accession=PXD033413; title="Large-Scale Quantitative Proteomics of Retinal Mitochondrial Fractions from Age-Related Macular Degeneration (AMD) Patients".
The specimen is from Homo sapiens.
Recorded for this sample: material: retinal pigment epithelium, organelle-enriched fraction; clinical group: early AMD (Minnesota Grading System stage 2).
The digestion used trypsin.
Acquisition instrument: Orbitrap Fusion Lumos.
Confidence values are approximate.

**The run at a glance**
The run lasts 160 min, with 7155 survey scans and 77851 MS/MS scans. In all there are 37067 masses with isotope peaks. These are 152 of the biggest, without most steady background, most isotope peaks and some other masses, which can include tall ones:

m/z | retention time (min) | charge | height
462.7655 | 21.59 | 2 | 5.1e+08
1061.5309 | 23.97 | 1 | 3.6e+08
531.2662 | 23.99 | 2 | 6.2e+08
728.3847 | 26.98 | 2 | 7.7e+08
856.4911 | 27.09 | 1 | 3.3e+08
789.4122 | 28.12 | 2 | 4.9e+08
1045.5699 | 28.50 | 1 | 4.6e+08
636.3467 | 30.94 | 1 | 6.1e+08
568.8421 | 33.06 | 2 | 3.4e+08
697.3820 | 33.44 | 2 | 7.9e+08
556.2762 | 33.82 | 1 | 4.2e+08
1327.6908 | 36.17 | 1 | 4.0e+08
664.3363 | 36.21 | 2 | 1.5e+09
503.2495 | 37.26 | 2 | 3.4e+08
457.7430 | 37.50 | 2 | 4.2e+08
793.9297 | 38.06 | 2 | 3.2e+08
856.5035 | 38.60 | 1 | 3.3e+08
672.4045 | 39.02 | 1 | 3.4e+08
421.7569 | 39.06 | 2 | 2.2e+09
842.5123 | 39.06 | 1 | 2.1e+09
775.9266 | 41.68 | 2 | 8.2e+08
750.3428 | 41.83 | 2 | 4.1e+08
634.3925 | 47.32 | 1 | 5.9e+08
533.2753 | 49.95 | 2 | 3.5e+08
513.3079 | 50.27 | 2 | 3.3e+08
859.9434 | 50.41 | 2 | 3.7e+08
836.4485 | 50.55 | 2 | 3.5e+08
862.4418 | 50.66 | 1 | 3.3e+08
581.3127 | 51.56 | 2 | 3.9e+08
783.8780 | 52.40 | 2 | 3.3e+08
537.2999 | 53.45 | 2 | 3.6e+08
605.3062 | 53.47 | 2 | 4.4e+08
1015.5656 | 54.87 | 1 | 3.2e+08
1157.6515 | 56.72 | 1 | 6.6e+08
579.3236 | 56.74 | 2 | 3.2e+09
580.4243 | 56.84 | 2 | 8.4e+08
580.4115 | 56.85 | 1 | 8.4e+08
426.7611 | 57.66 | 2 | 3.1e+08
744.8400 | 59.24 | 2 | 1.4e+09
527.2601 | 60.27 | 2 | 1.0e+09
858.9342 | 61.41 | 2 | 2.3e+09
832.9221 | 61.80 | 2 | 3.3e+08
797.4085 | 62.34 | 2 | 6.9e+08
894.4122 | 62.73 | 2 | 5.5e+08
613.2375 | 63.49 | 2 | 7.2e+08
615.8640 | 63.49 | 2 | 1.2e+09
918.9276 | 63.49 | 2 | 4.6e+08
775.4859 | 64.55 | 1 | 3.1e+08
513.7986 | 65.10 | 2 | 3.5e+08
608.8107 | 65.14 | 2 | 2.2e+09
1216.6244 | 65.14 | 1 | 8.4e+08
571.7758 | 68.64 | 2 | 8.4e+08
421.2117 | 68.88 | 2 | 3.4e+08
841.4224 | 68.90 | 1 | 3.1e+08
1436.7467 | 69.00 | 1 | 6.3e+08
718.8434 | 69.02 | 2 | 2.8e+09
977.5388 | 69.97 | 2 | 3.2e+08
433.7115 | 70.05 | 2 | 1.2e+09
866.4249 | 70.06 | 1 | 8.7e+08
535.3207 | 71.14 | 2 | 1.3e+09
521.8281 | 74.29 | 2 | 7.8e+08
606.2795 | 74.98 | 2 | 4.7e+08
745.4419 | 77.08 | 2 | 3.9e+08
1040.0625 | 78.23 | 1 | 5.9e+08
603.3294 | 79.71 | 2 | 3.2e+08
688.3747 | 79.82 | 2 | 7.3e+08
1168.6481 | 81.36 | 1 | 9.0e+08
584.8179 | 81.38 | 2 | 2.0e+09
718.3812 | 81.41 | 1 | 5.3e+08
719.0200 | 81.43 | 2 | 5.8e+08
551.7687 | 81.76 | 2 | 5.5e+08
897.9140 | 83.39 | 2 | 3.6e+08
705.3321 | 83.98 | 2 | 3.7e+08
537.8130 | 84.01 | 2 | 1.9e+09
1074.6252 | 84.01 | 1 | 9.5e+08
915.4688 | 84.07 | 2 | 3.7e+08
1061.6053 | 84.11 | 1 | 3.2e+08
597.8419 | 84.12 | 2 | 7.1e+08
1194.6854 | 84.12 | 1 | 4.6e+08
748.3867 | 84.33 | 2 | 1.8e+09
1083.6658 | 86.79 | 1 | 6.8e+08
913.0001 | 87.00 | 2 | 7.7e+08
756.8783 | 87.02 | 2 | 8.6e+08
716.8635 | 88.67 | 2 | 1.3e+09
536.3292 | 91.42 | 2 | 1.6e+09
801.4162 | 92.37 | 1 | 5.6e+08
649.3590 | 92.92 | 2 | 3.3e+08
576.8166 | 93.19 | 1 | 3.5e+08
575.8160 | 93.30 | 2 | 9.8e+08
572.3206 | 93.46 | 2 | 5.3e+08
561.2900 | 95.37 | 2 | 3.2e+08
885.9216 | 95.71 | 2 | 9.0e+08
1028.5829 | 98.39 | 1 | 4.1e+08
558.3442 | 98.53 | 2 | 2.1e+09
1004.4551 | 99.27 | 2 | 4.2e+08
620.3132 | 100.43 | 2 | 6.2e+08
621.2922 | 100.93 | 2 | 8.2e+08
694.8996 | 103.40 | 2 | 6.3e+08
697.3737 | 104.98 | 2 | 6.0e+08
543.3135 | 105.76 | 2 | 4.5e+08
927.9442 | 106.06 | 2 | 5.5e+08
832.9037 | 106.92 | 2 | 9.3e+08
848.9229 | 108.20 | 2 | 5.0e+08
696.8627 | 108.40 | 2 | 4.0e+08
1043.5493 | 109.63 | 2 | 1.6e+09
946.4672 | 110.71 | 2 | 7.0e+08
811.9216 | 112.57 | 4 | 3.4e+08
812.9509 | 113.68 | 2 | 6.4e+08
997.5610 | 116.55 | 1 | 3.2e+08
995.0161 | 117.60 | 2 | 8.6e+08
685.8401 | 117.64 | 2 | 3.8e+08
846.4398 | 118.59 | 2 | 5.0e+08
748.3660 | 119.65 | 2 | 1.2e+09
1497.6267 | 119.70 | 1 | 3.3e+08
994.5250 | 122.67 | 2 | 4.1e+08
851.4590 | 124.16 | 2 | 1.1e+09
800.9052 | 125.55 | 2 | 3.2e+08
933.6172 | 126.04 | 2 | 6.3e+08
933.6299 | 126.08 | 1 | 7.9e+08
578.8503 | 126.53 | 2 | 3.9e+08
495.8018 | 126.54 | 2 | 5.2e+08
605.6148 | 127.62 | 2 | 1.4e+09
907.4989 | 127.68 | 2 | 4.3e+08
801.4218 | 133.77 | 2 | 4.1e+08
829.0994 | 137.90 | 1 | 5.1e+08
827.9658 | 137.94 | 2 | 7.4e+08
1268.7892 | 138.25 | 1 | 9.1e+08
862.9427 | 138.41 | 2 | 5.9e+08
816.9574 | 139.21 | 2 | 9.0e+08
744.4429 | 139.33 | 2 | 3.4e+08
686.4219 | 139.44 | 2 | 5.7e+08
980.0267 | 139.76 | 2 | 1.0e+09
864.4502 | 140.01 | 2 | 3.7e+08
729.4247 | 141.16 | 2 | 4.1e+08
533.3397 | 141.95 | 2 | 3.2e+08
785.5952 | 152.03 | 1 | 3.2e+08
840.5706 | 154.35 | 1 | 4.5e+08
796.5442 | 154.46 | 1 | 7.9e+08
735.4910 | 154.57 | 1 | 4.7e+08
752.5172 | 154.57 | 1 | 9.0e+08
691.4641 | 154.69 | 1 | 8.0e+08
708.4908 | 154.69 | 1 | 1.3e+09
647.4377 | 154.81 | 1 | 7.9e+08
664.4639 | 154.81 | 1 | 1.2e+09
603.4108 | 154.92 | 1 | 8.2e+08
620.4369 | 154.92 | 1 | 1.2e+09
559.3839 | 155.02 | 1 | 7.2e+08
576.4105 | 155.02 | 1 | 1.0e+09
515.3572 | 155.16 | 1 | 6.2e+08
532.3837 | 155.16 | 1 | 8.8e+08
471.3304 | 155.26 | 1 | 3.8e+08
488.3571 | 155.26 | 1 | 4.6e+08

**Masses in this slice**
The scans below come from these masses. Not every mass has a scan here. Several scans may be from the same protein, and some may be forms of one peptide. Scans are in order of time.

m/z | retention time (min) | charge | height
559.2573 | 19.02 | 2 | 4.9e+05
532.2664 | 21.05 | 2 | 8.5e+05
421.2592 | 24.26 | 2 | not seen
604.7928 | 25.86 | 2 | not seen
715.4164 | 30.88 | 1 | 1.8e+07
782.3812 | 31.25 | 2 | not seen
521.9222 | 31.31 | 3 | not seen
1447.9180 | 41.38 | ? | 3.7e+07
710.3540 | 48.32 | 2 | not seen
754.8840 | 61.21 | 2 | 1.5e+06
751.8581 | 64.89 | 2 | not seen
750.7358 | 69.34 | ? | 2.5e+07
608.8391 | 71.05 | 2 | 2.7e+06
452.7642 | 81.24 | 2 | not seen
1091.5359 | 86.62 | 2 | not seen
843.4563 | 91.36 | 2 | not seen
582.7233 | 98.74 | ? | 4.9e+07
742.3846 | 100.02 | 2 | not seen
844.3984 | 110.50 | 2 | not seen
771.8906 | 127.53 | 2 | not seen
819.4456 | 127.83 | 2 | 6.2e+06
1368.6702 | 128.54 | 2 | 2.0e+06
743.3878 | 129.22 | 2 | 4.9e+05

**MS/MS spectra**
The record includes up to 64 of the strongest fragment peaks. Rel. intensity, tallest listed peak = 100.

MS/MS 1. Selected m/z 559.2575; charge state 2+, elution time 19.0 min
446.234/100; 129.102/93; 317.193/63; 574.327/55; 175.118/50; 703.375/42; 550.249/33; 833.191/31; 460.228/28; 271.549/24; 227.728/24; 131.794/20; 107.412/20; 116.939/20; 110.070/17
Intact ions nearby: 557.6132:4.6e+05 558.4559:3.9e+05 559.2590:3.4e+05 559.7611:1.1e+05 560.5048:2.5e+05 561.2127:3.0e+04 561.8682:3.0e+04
Annotated peaks: y1 175.12, y3 317.19, y4 446.23, y5 574.33, y6 703.38, y8(2+) 460.23, precursor-H2O(2+) 550.25
Proposed sequence: [-17.0265]-QSSEEKEAAR
Conf.: 99%
Other candidates: n/a
Source protein: Guanine nucleotide-binding protein G(z) subunit alpha (GNAZ, P19086)

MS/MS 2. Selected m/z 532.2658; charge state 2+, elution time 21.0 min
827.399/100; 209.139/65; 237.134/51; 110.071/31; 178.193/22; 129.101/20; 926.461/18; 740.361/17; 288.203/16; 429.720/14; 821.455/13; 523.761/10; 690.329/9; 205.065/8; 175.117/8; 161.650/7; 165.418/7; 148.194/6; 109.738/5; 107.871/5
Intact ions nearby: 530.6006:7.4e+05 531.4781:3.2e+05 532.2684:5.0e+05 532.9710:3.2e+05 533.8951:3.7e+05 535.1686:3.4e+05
Annotated peaks: y1 175.12, y2 288.20, y6 740.36, y7 827.40, y8 926.46, b2 237.13, a2 209.14, precursor-NH3(2+) 523.76, imm. H 110.07
Proposed sequence: HVSHGEELR
Conf.: 99%
Other candidates: n/a
Source protein: Podocalyxin-like protein 2 (PODXL2, Q9NZ53)

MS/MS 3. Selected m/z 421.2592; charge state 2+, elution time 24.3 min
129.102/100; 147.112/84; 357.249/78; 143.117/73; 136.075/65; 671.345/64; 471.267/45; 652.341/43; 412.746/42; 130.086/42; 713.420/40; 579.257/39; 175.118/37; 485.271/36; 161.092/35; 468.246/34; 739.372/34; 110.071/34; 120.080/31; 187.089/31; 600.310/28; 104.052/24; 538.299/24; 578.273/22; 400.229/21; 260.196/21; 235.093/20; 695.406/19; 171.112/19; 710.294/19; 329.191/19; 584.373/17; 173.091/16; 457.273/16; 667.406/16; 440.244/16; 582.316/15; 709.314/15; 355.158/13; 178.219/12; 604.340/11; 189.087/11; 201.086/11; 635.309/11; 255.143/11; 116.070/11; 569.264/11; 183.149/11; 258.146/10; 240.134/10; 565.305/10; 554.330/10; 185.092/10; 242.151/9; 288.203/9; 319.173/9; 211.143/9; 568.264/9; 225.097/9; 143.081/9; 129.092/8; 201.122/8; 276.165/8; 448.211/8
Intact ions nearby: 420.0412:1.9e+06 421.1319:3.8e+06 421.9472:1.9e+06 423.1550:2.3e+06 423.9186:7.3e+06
Annotated peaks: y1 147.11, y2 260.20, y3 357.25, y5 584.37, y6 713.42, b2 258.15, b4 485.27, b5 582.32, b6 695.41, y1-H2O 129.10, y1-NH3 130.09, b2-H2O 240.13, b3-NH3 355.16, b4-NH3 468.25, b5-NH3 565.31, a4 457.27, a5 554.33, precursor-NH3(2+) 412.75
Proposed sequence: KENIPLK
Conf.: 99%
Other candidates: n/a
Source protein: Liver carboxylesterase 1 (CES1, P23141) (or a close relative)

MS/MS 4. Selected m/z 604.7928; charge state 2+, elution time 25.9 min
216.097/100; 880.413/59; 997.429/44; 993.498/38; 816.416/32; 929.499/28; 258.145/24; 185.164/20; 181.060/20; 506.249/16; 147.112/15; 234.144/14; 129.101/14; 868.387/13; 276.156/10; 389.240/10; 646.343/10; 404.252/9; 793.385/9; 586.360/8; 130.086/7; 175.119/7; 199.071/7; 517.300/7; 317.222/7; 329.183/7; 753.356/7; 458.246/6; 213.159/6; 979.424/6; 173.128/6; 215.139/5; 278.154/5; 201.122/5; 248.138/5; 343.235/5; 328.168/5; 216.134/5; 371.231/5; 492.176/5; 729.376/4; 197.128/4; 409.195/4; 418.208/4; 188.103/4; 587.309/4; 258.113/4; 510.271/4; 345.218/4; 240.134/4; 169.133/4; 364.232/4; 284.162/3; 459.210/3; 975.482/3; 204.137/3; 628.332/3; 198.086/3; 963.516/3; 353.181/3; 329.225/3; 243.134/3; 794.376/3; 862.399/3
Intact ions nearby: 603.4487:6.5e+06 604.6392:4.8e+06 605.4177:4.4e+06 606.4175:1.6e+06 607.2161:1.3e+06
Annotated peaks: y1 147.11, y2 276.16, y3 389.24, y4 517.30, y5 646.34, y6 793.39, y7 880.41, y8 993.50, b2 216.10, b3 329.18, y1-H2O 129.10, y1-NH3 130.09, y2-H2O 258.15, y3-H2O 371.23, y5-H2O 628.33, y6-CH4SO 729.38, y7-CH4SO 816.42, y7-H2O 862.40, y8-CH4SO 929.50, y8-H2O 975.48, b2-H2O 198.09, b2-NH3 199.07, a2 188.10, int IS-CO 173.13, int IS 201.12, int LE-CO 215.14, int LE 243.13, int SM[+15.9949]EQ 492.18
Proposed sequence: SQISM[+15.9949]EQLEK
Conf.: 99%
Other candidates: n/a
Source protein: Carbonic anhydrase 14 (CA14, Q9ULX7)

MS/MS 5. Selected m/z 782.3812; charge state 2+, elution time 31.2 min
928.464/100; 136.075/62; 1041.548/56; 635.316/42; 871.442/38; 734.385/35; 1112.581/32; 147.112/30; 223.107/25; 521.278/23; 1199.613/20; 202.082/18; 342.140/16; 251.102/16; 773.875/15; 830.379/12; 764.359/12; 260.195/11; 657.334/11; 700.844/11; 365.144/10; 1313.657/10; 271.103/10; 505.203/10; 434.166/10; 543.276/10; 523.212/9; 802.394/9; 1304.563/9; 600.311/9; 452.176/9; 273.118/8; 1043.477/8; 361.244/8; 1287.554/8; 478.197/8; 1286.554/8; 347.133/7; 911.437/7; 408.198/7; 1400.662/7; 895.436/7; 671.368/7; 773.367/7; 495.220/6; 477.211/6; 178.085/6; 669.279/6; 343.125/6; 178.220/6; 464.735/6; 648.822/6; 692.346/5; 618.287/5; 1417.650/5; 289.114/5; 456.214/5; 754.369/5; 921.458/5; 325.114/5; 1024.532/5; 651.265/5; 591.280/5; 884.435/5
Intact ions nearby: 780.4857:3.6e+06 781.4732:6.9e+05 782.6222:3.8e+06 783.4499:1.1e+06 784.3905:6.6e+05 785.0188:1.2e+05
Annotated peaks: y1 147.11, y2 260.20, y3 361.24, y4 521.28, y5 635.32, y6 734.39, y7 871.44, y8 928.46, y8(2+) 464.74, y9 1041.55, y10 1112.58, y11 1199.61, y11(2+) 600.31, y12 1313.66, y12(2+) 657.33, y13(2+) 700.84, b2 251.10, b3 365.14, b4 452.18, b5 523.21, b8 830.38, b10 1043.48, b12 1304.56, b13 1417.65, y12-NH3(2+) 648.82, b3-H2O 347.13, b4-H2O 434.17, b5-H2O 505.20, b6-H2O 618.29, b9-H2O 911.44, b12-H2O 1286.55, a2 223.11, a5 495.22, precursor-H2O(2+) 773.37, precursor-NH3(2+) 773.88, int SN 202.08, int SNS-H2O 271.10, int NSA 273.12, int SNS 289.11, int GHVN 408.20, imm. Y 136.08, b12-H2O isotope 1287.55
Proposed sequence: YSNSALGHVNC[+57.0215]TIK
Conf.: 99%
Other candidates: n/a
Source protein: Reticulon-4 (RTN4, Q9NQC3)

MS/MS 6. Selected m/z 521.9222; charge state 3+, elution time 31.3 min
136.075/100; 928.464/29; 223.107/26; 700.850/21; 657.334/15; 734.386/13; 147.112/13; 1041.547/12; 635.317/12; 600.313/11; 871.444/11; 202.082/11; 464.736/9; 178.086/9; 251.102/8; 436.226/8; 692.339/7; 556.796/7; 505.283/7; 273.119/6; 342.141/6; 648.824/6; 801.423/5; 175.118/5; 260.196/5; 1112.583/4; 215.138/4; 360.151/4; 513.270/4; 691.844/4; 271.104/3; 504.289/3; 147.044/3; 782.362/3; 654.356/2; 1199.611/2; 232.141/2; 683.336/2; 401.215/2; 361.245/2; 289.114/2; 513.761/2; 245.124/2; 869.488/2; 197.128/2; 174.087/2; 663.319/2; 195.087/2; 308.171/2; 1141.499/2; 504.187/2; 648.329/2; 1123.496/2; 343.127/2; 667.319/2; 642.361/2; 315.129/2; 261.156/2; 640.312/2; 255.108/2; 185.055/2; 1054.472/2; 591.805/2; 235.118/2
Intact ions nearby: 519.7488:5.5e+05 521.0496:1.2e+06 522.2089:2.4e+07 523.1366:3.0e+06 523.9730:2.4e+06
Same neutral mass as scan 5, in a different charge state and at about the same time. The peaks in common include that scan's y8, y8(2+), y9, y10, y11, y11(2+), y12(2+) and y13(2+).
Annotated peaks: y1 147.11, y2 260.20, y3 361.25, y5 635.32, y6 734.39, y7 871.44, y7(2+) 436.23, y8 928.46, y8(2+) 464.74, y9 1041.55, y10 1112.58, y10(2+) 556.80, y11 1199.61, y11(2+) 600.31, y12(2+) 657.33, y13(2+) 700.85, b2 251.10, y11-NH3(2+) 591.81, y12-H2O(2+) 648.33, y12-NH3(2+) 648.82, y13-H2O(2+) 691.84, y13-NH3(2+) 692.34, a2 223.11, int SN-CO 174.09, int GH 195.09, int TI-H2O 197.13, int SN 202.08, int TI 215.14, int NSA-H2O 255.11, int SNS-H2O 271.10, int NSA 273.12, int SNS 289.11, int LGH 308.17, int SNSA 360.15, imm. Y 136.08
Proposed sequence: YSNSALGHVNC[+57.0215]TIK
Conf.: 99%
Other candidates: n/a
Source protein: Reticulon-4 (RTN4, Q9NQC3)

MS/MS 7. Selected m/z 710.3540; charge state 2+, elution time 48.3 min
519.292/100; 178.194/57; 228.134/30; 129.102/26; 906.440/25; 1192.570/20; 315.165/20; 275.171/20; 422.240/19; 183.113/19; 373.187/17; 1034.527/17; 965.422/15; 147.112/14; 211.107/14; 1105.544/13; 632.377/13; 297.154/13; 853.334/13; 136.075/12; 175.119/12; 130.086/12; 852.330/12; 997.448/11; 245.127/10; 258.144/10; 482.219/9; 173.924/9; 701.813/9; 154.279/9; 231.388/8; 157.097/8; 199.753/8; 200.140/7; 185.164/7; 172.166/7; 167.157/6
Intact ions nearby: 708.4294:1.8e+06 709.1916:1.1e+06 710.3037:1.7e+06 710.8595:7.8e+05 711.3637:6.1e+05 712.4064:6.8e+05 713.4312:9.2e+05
Annotated peaks: y1 147.11, y2 275.17, y3 422.24, y4 519.29, y5 632.38, y9 1105.54, y10 1192.57, b2 228.13, b3 315.17, y1-H2O 129.10, y1-NH3 130.09, y2-NH3 258.14, b2-NH3 211.11, b3-H2O 297.15, a2 200.14, int PF 245.13, int PFQ 373.19
Proposed sequence: LNSAQNC[+57.0215]LPFQK
Conf.: 99%
Other candidates: n/a
Source protein: Phosphoinositide 3-kinase regulatory subunit 4 (PIK3R4, Q99570)

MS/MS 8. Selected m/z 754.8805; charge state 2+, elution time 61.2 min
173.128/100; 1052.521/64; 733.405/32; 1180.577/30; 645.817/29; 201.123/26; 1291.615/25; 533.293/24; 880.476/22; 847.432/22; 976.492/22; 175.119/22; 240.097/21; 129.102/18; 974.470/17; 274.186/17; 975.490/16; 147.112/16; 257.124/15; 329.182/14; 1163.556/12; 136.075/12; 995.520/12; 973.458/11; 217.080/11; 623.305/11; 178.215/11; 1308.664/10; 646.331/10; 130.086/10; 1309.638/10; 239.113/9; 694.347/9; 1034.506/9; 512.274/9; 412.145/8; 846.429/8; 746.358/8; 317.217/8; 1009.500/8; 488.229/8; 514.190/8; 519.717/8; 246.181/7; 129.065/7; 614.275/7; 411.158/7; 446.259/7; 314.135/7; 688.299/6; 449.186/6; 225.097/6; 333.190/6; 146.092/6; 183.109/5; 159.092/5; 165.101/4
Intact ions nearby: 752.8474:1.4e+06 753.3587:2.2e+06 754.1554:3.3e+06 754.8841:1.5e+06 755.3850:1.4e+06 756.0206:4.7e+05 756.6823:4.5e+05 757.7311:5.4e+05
Annotated peaks: y1 147.11, y2 246.18, y3 317.22, y4 446.26, y5 533.29, y7 733.41, y8 880.48, y9 995.52, y10 1052.52, y11 1180.58, b2 201.12, b3 329.18, y1-H2O 129.10, y1-NH3 130.09, y10-H2O 1034.51, y11-NH3 1163.56, y12-NH3 1291.62, y12-H2O(2+) 645.82, a2 173.13, precursor-NH3(2+) 746.36, int SE 217.08, int QQ 257.12
Proposed sequence: TVQQGDFSLSEAVK
Conf.: 99%
Other candidates: n/a
Source protein: Threonine synthase-like 2 (THNSL2, Q86YJ6)

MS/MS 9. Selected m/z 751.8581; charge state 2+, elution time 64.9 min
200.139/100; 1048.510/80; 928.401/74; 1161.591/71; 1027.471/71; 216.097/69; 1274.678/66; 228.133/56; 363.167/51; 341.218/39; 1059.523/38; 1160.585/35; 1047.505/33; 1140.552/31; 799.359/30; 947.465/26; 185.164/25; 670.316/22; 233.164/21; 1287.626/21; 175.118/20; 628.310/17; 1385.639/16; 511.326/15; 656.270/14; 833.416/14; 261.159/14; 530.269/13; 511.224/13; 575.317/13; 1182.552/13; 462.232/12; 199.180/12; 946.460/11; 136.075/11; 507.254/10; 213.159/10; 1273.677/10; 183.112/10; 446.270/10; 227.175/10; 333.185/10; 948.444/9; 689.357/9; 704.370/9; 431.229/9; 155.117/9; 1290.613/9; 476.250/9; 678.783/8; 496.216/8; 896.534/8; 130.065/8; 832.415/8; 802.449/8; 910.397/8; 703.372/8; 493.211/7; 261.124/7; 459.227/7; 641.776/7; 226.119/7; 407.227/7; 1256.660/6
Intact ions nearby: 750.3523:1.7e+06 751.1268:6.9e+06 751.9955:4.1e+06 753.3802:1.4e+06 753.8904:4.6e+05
Annotated peaks: y1 175.12, y5 507.25, y6 670.32, y7 799.36, y8 928.40, y9 1027.47, y10 1140.55, y11 1287.63, b2 216.10, b3 363.17, b4 476.25, b5 575.32, b6 704.37, b7 833.42, y8-H2O 910.40, b4-NH3 459.23, imm. Y 136.08
Proposed sequence: TNFLVEEYSTSGR
Conf.: 99%
Other candidates: n/a
Source protein: Sestrin-3 (SESN3, P58005)
Likely interfering peptide: NILLTNEQLESAR [z=2] - b2 228.13, b3 341.22, y4 462.23, y6 703.37, y7 832.42, y8 946.46, y9 1047.51, y10 1160.59, y11 1273.68

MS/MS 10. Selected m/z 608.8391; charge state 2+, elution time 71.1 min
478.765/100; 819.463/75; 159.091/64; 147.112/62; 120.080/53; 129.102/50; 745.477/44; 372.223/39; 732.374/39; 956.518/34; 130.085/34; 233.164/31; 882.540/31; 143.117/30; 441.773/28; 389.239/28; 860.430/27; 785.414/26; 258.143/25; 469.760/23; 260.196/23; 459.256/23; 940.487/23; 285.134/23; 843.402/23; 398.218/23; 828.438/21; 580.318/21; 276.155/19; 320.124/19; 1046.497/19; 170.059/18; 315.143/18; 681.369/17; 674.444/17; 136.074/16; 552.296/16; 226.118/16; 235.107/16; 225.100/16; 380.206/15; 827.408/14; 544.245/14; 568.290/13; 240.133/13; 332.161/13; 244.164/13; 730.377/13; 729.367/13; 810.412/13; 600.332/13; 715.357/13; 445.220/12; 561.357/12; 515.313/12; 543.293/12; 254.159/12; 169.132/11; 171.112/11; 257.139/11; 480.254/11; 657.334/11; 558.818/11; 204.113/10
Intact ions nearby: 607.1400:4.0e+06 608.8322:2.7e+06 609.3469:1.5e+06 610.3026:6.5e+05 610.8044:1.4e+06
Annotated peaks: y1 147.11, y2 276.16, y3 389.24, y7 819.46, y8 956.52, y8(2+) 478.77, y9(2+) 552.30, b3 398.22, b6 729.37, b7 828.44, y1-H2O 129.10, y1-NH3 130.09, y2-H2O 258.14, y8-H2O(2+) 469.76, y9-H2O(2+) 543.29, b3-H2O 380.21, b5-H2O 580.32, a2 233.16, precursor-NH3(2+) 600.33, int HS 225.10, int FH-CO 257.14, int FH 285.13, int SLM 332.16, imm. F 120.08
Proposed sequence: LFHSLMVLEK
Conf.: 99%
Other candidates: n/a
Source protein: Alpha-mannosidase 2 (MAN2A1, Q16706)

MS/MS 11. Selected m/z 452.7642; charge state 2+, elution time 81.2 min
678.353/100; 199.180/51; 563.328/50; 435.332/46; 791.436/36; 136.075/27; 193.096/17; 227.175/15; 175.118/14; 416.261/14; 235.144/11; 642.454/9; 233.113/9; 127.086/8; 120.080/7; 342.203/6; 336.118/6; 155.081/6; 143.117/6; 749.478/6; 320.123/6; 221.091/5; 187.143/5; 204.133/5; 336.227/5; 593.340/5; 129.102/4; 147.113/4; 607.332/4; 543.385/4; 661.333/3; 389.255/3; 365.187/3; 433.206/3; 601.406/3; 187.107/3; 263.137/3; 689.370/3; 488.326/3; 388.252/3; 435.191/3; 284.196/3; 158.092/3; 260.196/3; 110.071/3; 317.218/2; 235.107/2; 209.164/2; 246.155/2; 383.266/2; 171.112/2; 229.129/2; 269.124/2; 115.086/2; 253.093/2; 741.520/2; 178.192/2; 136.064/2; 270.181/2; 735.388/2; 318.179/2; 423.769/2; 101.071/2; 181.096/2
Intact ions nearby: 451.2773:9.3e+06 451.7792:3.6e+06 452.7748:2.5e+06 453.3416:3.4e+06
Annotated peaks: y1 175.12, y2 246.16, y4 416.26, y5 563.33, y6 678.35, y7 791.44, b2 227.18, b3 342.20, y1-NH3 158.09, y2-NH3 229.13, y6-NH3 661.33, b2-H2O 209.16, a2 199.18, int GL-CO 143.12, int GL 171.11, int FGL 318.18, int DFG 320.12, int LDFG 433.21, imm. F 120.08
Proposed sequence: ILDFGLAR
Conf.: 90%
Other candidates: n/a
Source protein: Mitogen-activated protein kinase 14 (MAPK14, Q16539) (or a close relative)

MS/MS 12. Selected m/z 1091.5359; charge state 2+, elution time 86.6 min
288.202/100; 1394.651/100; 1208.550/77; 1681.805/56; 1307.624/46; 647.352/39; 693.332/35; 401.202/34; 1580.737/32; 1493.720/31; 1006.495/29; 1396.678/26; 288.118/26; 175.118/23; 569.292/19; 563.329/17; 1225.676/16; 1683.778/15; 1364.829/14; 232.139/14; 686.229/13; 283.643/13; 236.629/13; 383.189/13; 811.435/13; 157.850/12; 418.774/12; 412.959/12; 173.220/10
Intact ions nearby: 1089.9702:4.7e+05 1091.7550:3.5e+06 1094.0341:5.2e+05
Annotated peaks: y1 175.12, y2 232.14, y6 693.33, y9 1006.50, y11 1208.55, y12 1307.62, y13 1394.65, y14 1493.72, y16 1681.81, b4 401.20, b4-H2O 383.19, int SEA 288.12
Proposed sequence: LSEAVTSVSVSDEAITQTMGR isolated at M+1
Conf.: 99%
Other candidates: n/a
Source protein: Threonine synthase-like 2 (THNSL2, Q86YJ6)

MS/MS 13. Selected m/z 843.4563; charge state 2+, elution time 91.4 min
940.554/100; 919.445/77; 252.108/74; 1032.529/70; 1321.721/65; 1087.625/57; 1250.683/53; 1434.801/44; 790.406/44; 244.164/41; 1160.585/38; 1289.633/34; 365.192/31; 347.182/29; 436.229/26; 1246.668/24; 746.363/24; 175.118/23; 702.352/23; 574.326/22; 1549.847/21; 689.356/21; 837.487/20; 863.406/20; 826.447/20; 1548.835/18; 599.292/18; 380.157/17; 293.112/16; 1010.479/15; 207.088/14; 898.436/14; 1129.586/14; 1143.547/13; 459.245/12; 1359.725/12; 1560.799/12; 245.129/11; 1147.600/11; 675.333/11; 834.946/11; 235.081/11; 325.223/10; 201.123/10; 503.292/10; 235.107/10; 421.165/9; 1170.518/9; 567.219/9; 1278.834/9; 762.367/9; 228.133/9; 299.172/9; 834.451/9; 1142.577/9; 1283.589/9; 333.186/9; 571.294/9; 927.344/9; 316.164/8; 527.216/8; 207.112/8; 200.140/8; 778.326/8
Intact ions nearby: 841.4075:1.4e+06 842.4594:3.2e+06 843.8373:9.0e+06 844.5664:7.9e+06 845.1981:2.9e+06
Annotated peaks: y1 175.12, y5 503.29, y9 940.55, y10 1087.63, y11 1250.68, y12 1321.72, y13 1434.80, y14 1548.84, b2 252.11, b3 365.19, b4 436.23, b5 599.29, b6 746.36, b2-NH3 235.08, b3-H2O 347.18, a5 571.29, precursor-H2O(2+) 834.45, precursor-NH3(2+) 834.95, int NI-CO 200.14, int NI 228.13, int FP 245.13, int NIA 299.17, y14 isotope 1549.85
Proposed sequence: HNIAYFPQIVSVAAR
Conf.: 99%
Other candidates: n/a
Source protein: Isochorismatase domain-containing protein 2 (ISOC2, Q96AB3)
Likely interfering peptide: FSYEQLETDLQASR [z=2] - b2 235.11, y3 333.19, b4 527.22, y5 574.33, y6 689.36, y7 790.41, y8 919.45, y9 1032.53, y10 1160.59, y11 1289.63

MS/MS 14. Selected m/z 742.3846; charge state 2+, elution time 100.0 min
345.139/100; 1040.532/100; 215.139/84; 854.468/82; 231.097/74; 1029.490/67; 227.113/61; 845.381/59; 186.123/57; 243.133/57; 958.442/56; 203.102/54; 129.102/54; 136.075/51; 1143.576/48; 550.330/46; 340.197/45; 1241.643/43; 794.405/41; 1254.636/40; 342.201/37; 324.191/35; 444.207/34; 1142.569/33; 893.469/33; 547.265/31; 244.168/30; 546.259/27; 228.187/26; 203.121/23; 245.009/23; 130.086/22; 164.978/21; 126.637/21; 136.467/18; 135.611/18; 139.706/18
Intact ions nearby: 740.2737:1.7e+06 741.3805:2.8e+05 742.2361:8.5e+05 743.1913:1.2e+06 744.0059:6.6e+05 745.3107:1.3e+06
Annotated peaks: y6 845.38, y7 958.44, y8 1029.49, y9 1142.57, y10 1241.64, b2 243.13, b3 342.20, y1-H2O 129.10, y1-NH3 130.09, b3-H2O 324.19, a2 215.14, imm. Y 136.08
Proposed sequence: ELVLALYDYQEK
Conf.: 90%
Other candidates: n/a
Source protein: Spectrin alpha chain, non-erythrocytic 1 (SPTAN1, Q13813)

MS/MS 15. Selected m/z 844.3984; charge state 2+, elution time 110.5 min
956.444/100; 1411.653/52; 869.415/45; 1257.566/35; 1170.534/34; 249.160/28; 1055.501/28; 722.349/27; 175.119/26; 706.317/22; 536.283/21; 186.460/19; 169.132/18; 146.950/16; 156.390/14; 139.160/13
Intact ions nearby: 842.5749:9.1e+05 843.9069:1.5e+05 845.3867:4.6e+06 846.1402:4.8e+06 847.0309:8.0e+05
Annotated peaks: y1 175.12, y4 536.28, y6 722.35, y7 869.42, y8 956.44, y9 1055.50, y10 1170.53, y11 1257.57, y13 1411.65, y13(2+) 706.32, a2 249.16
Proposed sequence: LYGPSS[+27.9949]VSFADDFVR
Conf.: 85%
Other candidates: other [15%]
Source protein: Serpin H1 (SERPINH1, P50454)

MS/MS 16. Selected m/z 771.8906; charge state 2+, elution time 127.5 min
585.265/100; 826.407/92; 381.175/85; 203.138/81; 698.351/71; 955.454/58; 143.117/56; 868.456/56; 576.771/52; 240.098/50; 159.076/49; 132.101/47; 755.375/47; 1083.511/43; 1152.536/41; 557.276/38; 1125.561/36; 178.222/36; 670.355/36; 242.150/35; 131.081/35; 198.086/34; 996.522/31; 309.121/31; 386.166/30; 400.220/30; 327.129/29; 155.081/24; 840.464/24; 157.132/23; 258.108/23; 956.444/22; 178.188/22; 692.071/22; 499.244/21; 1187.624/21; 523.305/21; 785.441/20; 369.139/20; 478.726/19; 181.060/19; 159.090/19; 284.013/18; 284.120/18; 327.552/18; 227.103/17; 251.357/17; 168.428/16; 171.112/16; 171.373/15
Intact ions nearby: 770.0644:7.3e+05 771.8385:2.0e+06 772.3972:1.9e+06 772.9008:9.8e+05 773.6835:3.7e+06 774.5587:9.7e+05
Annotated peaks: y1 132.10, y2 203.14, b2 171.11, b8 755.38, b9 868.46, b10 996.52, b11 1125.56, y4-H2O 400.22, a2 143.12, a9 840.46, int PGPE 381.18, int QEQ 386.17, int PGPEGF 585.27
Proposed sequence: GLPGPEGFLQEQSAI
Conf.: 99%
Other candidates: n/a
Source protein: Transmembrane protein 98 (TMEM98, Q9Y2Y6)

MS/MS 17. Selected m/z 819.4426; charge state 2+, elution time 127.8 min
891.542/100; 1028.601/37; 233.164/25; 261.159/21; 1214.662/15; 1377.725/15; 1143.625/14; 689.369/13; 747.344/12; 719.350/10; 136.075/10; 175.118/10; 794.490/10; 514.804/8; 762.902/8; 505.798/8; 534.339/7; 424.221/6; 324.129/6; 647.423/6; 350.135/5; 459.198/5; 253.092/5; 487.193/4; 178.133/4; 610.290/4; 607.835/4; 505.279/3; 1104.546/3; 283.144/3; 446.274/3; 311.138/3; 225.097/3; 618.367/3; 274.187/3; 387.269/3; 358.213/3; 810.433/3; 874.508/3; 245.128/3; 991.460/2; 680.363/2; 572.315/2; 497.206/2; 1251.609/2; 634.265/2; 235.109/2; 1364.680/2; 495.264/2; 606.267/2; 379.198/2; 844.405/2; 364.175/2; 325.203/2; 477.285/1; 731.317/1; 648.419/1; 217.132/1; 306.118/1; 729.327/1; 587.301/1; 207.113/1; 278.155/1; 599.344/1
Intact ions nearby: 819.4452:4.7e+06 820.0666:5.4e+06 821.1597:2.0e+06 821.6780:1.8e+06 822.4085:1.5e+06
Annotated peaks: y1 175.12, y2 274.19, y3 387.27, y4 534.34, y5 647.42, y6 794.49, y7 891.54, y7(2+) 446.27, y8 1028.60, y8(2+) 514.80, y9 1143.63, y9(2+) 572.32, y10 1214.66, y10(2+) 607.84, y11 1377.73, y11(2+) 689.37, y12(2+) 762.90, b2 261.16, b3 424.22, b4 495.26, b5 610.29, b6 747.34, b8 991.46, b9 1104.55, b10 1251.61, y7-NH3 874.51, y11-H2O(2+) 680.36, b6-H2O 729.33, a2 233.16, a6 719.35, precursor-H2O(2+) 810.43, int YA-CO 207.11, int PF-CO 217.13, int DH-CO 225.10, int YA 235.11, int PF 245.13, int DH 253.09, int FY-CO 283.14, int FY 311.14, int ADH 324.13, int YAD 350.14, int PFI 358.21, int YADH 487.19, int PFIF 505.28, int PFIFL 618.37, imm. Y 136.08
Proposed sequence: LFYADHPFIFLVR
Conf.: 99%
Other candidates: n/a
Source protein: Serpin H1 (SERPINH1, P50454)

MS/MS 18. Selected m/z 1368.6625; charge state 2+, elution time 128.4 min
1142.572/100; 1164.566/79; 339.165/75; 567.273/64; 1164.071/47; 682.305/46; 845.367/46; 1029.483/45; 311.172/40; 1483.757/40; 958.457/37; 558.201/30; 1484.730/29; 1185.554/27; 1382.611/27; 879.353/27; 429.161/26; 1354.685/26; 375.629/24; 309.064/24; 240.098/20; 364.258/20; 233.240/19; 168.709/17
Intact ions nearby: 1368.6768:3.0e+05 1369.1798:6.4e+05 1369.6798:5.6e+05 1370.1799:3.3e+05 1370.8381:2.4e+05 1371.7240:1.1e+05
Compared with scan 14, the neutral mass is about 1252.56 Da heavier. Recurring here: that scan's y6, y7, y8 and y9.
Annotated peaks: y4 567.27, y5 682.31, y6 845.37, y7 958.46, y8 1029.48, y9 1142.57, y12 1483.76, y20(2+) 1164.07, b2 240.10, b3 339.17, b13 1382.61, a3 311.17, int PTDD 429.16, int PTDDE 558.20, y20(2+) isotope 1164.57
Proposed sequence: [-17.0265]-QQVAPTDDETGKELVLALYDYQEK
Conf.: 90%
Other candidates: n/a
Source protein: Spectrin alpha chain, non-erythrocytic 1 (SPTAN1, Q13813)

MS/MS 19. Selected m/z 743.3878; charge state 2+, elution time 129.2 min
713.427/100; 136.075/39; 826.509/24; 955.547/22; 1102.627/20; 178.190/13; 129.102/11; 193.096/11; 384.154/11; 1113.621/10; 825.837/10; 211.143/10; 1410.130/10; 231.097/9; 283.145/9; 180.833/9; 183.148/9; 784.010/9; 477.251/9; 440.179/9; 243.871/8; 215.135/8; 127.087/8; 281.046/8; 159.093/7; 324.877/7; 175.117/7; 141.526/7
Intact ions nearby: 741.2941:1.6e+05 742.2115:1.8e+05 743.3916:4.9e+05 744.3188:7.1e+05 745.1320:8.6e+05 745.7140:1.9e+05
Annotated peaks: y1 175.12, y7 713.43, y8 826.51, y9 955.55, y10 1102.63, b3 384.15, a2 193.10, int IP-CO 183.15, int IP 211.14, int YFE 440.18, imm. Y 136.08
Proposed sequence: GYYFEIPSIGAIR
Conf.: 90%
Other candidates: n/a
Source protein: Voltage-dependent calcium channel subunit alpha-2/delta-2 (CACNA2D2, Q9NY47)

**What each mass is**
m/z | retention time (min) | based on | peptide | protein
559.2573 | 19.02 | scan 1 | [-17.0265]-QSSEEKEAAR | GNAZ
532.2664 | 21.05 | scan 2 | HVSHGEELR | PODXL2
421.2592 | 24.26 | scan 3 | KENIPLK | CES1 (or a close relative)
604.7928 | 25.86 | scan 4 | SQISM[+15.9949]EQLEK | CA14
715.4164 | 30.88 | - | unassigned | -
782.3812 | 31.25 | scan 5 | YSNSALGHVNC[+57.0215]TIK | RTN4
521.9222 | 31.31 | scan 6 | YSNSALGHVNC[+57.0215]TIK | RTN4
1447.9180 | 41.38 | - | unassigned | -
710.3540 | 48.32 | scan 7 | LNSAQNC[+57.0215]LPFQK | PIK3R4
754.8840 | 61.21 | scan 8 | TVQQGDFSLSEAVK | THNSL2
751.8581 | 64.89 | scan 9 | TNFLVEEYSTSGR | SESN3
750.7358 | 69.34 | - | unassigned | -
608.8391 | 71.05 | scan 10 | LFHSLMVLEK | MAN2A1
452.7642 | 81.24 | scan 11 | ILDFGLAR | MAPK14 (or a close relative)
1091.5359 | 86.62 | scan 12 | LSEAVTSVSVSDEAITQTMGR isolated at M+1 | THNSL2
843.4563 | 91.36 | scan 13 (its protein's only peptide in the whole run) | HNIAYFPQIVSVAAR | ISOC2 (rests on one peptide)
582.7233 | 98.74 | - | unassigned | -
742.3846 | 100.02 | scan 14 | ELVLALYDYQEK | SPTAN1
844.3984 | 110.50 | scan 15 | LYGPSS[+27.9949]VSFADDFVR | SERPINH1
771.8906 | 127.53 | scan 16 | GLPGPEGFLQEQSAI | TMEM98
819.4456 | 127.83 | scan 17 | LFYADHPFIFLVR | SERPINH1
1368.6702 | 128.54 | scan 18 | [-17.0265]-QQVAPTDDETGKELVLALYDYQEK | SPTAN1
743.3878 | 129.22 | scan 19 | GYYFEIPSIGAIR | CACNA2D2

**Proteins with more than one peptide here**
- Scans 8 and 12: 2 peptides of Threonine synthase-like 2 (THNSL2, Q86YJ6). These scans cover residues 294-307 and 360-380 of its 484 residues.
- Scans 14 and 18: 2 peptides of Spectrin alpha chain, non-erythrocytic 1 (SPTAN1, Q13813). These scans cover residues 958-981 of its 2472 residues.
- Scans 15 and 17: 2 peptides of Serpin H1 (SERPINH1, P50454). These scans cover residues 134-148 and 381-393 of its 418 residues.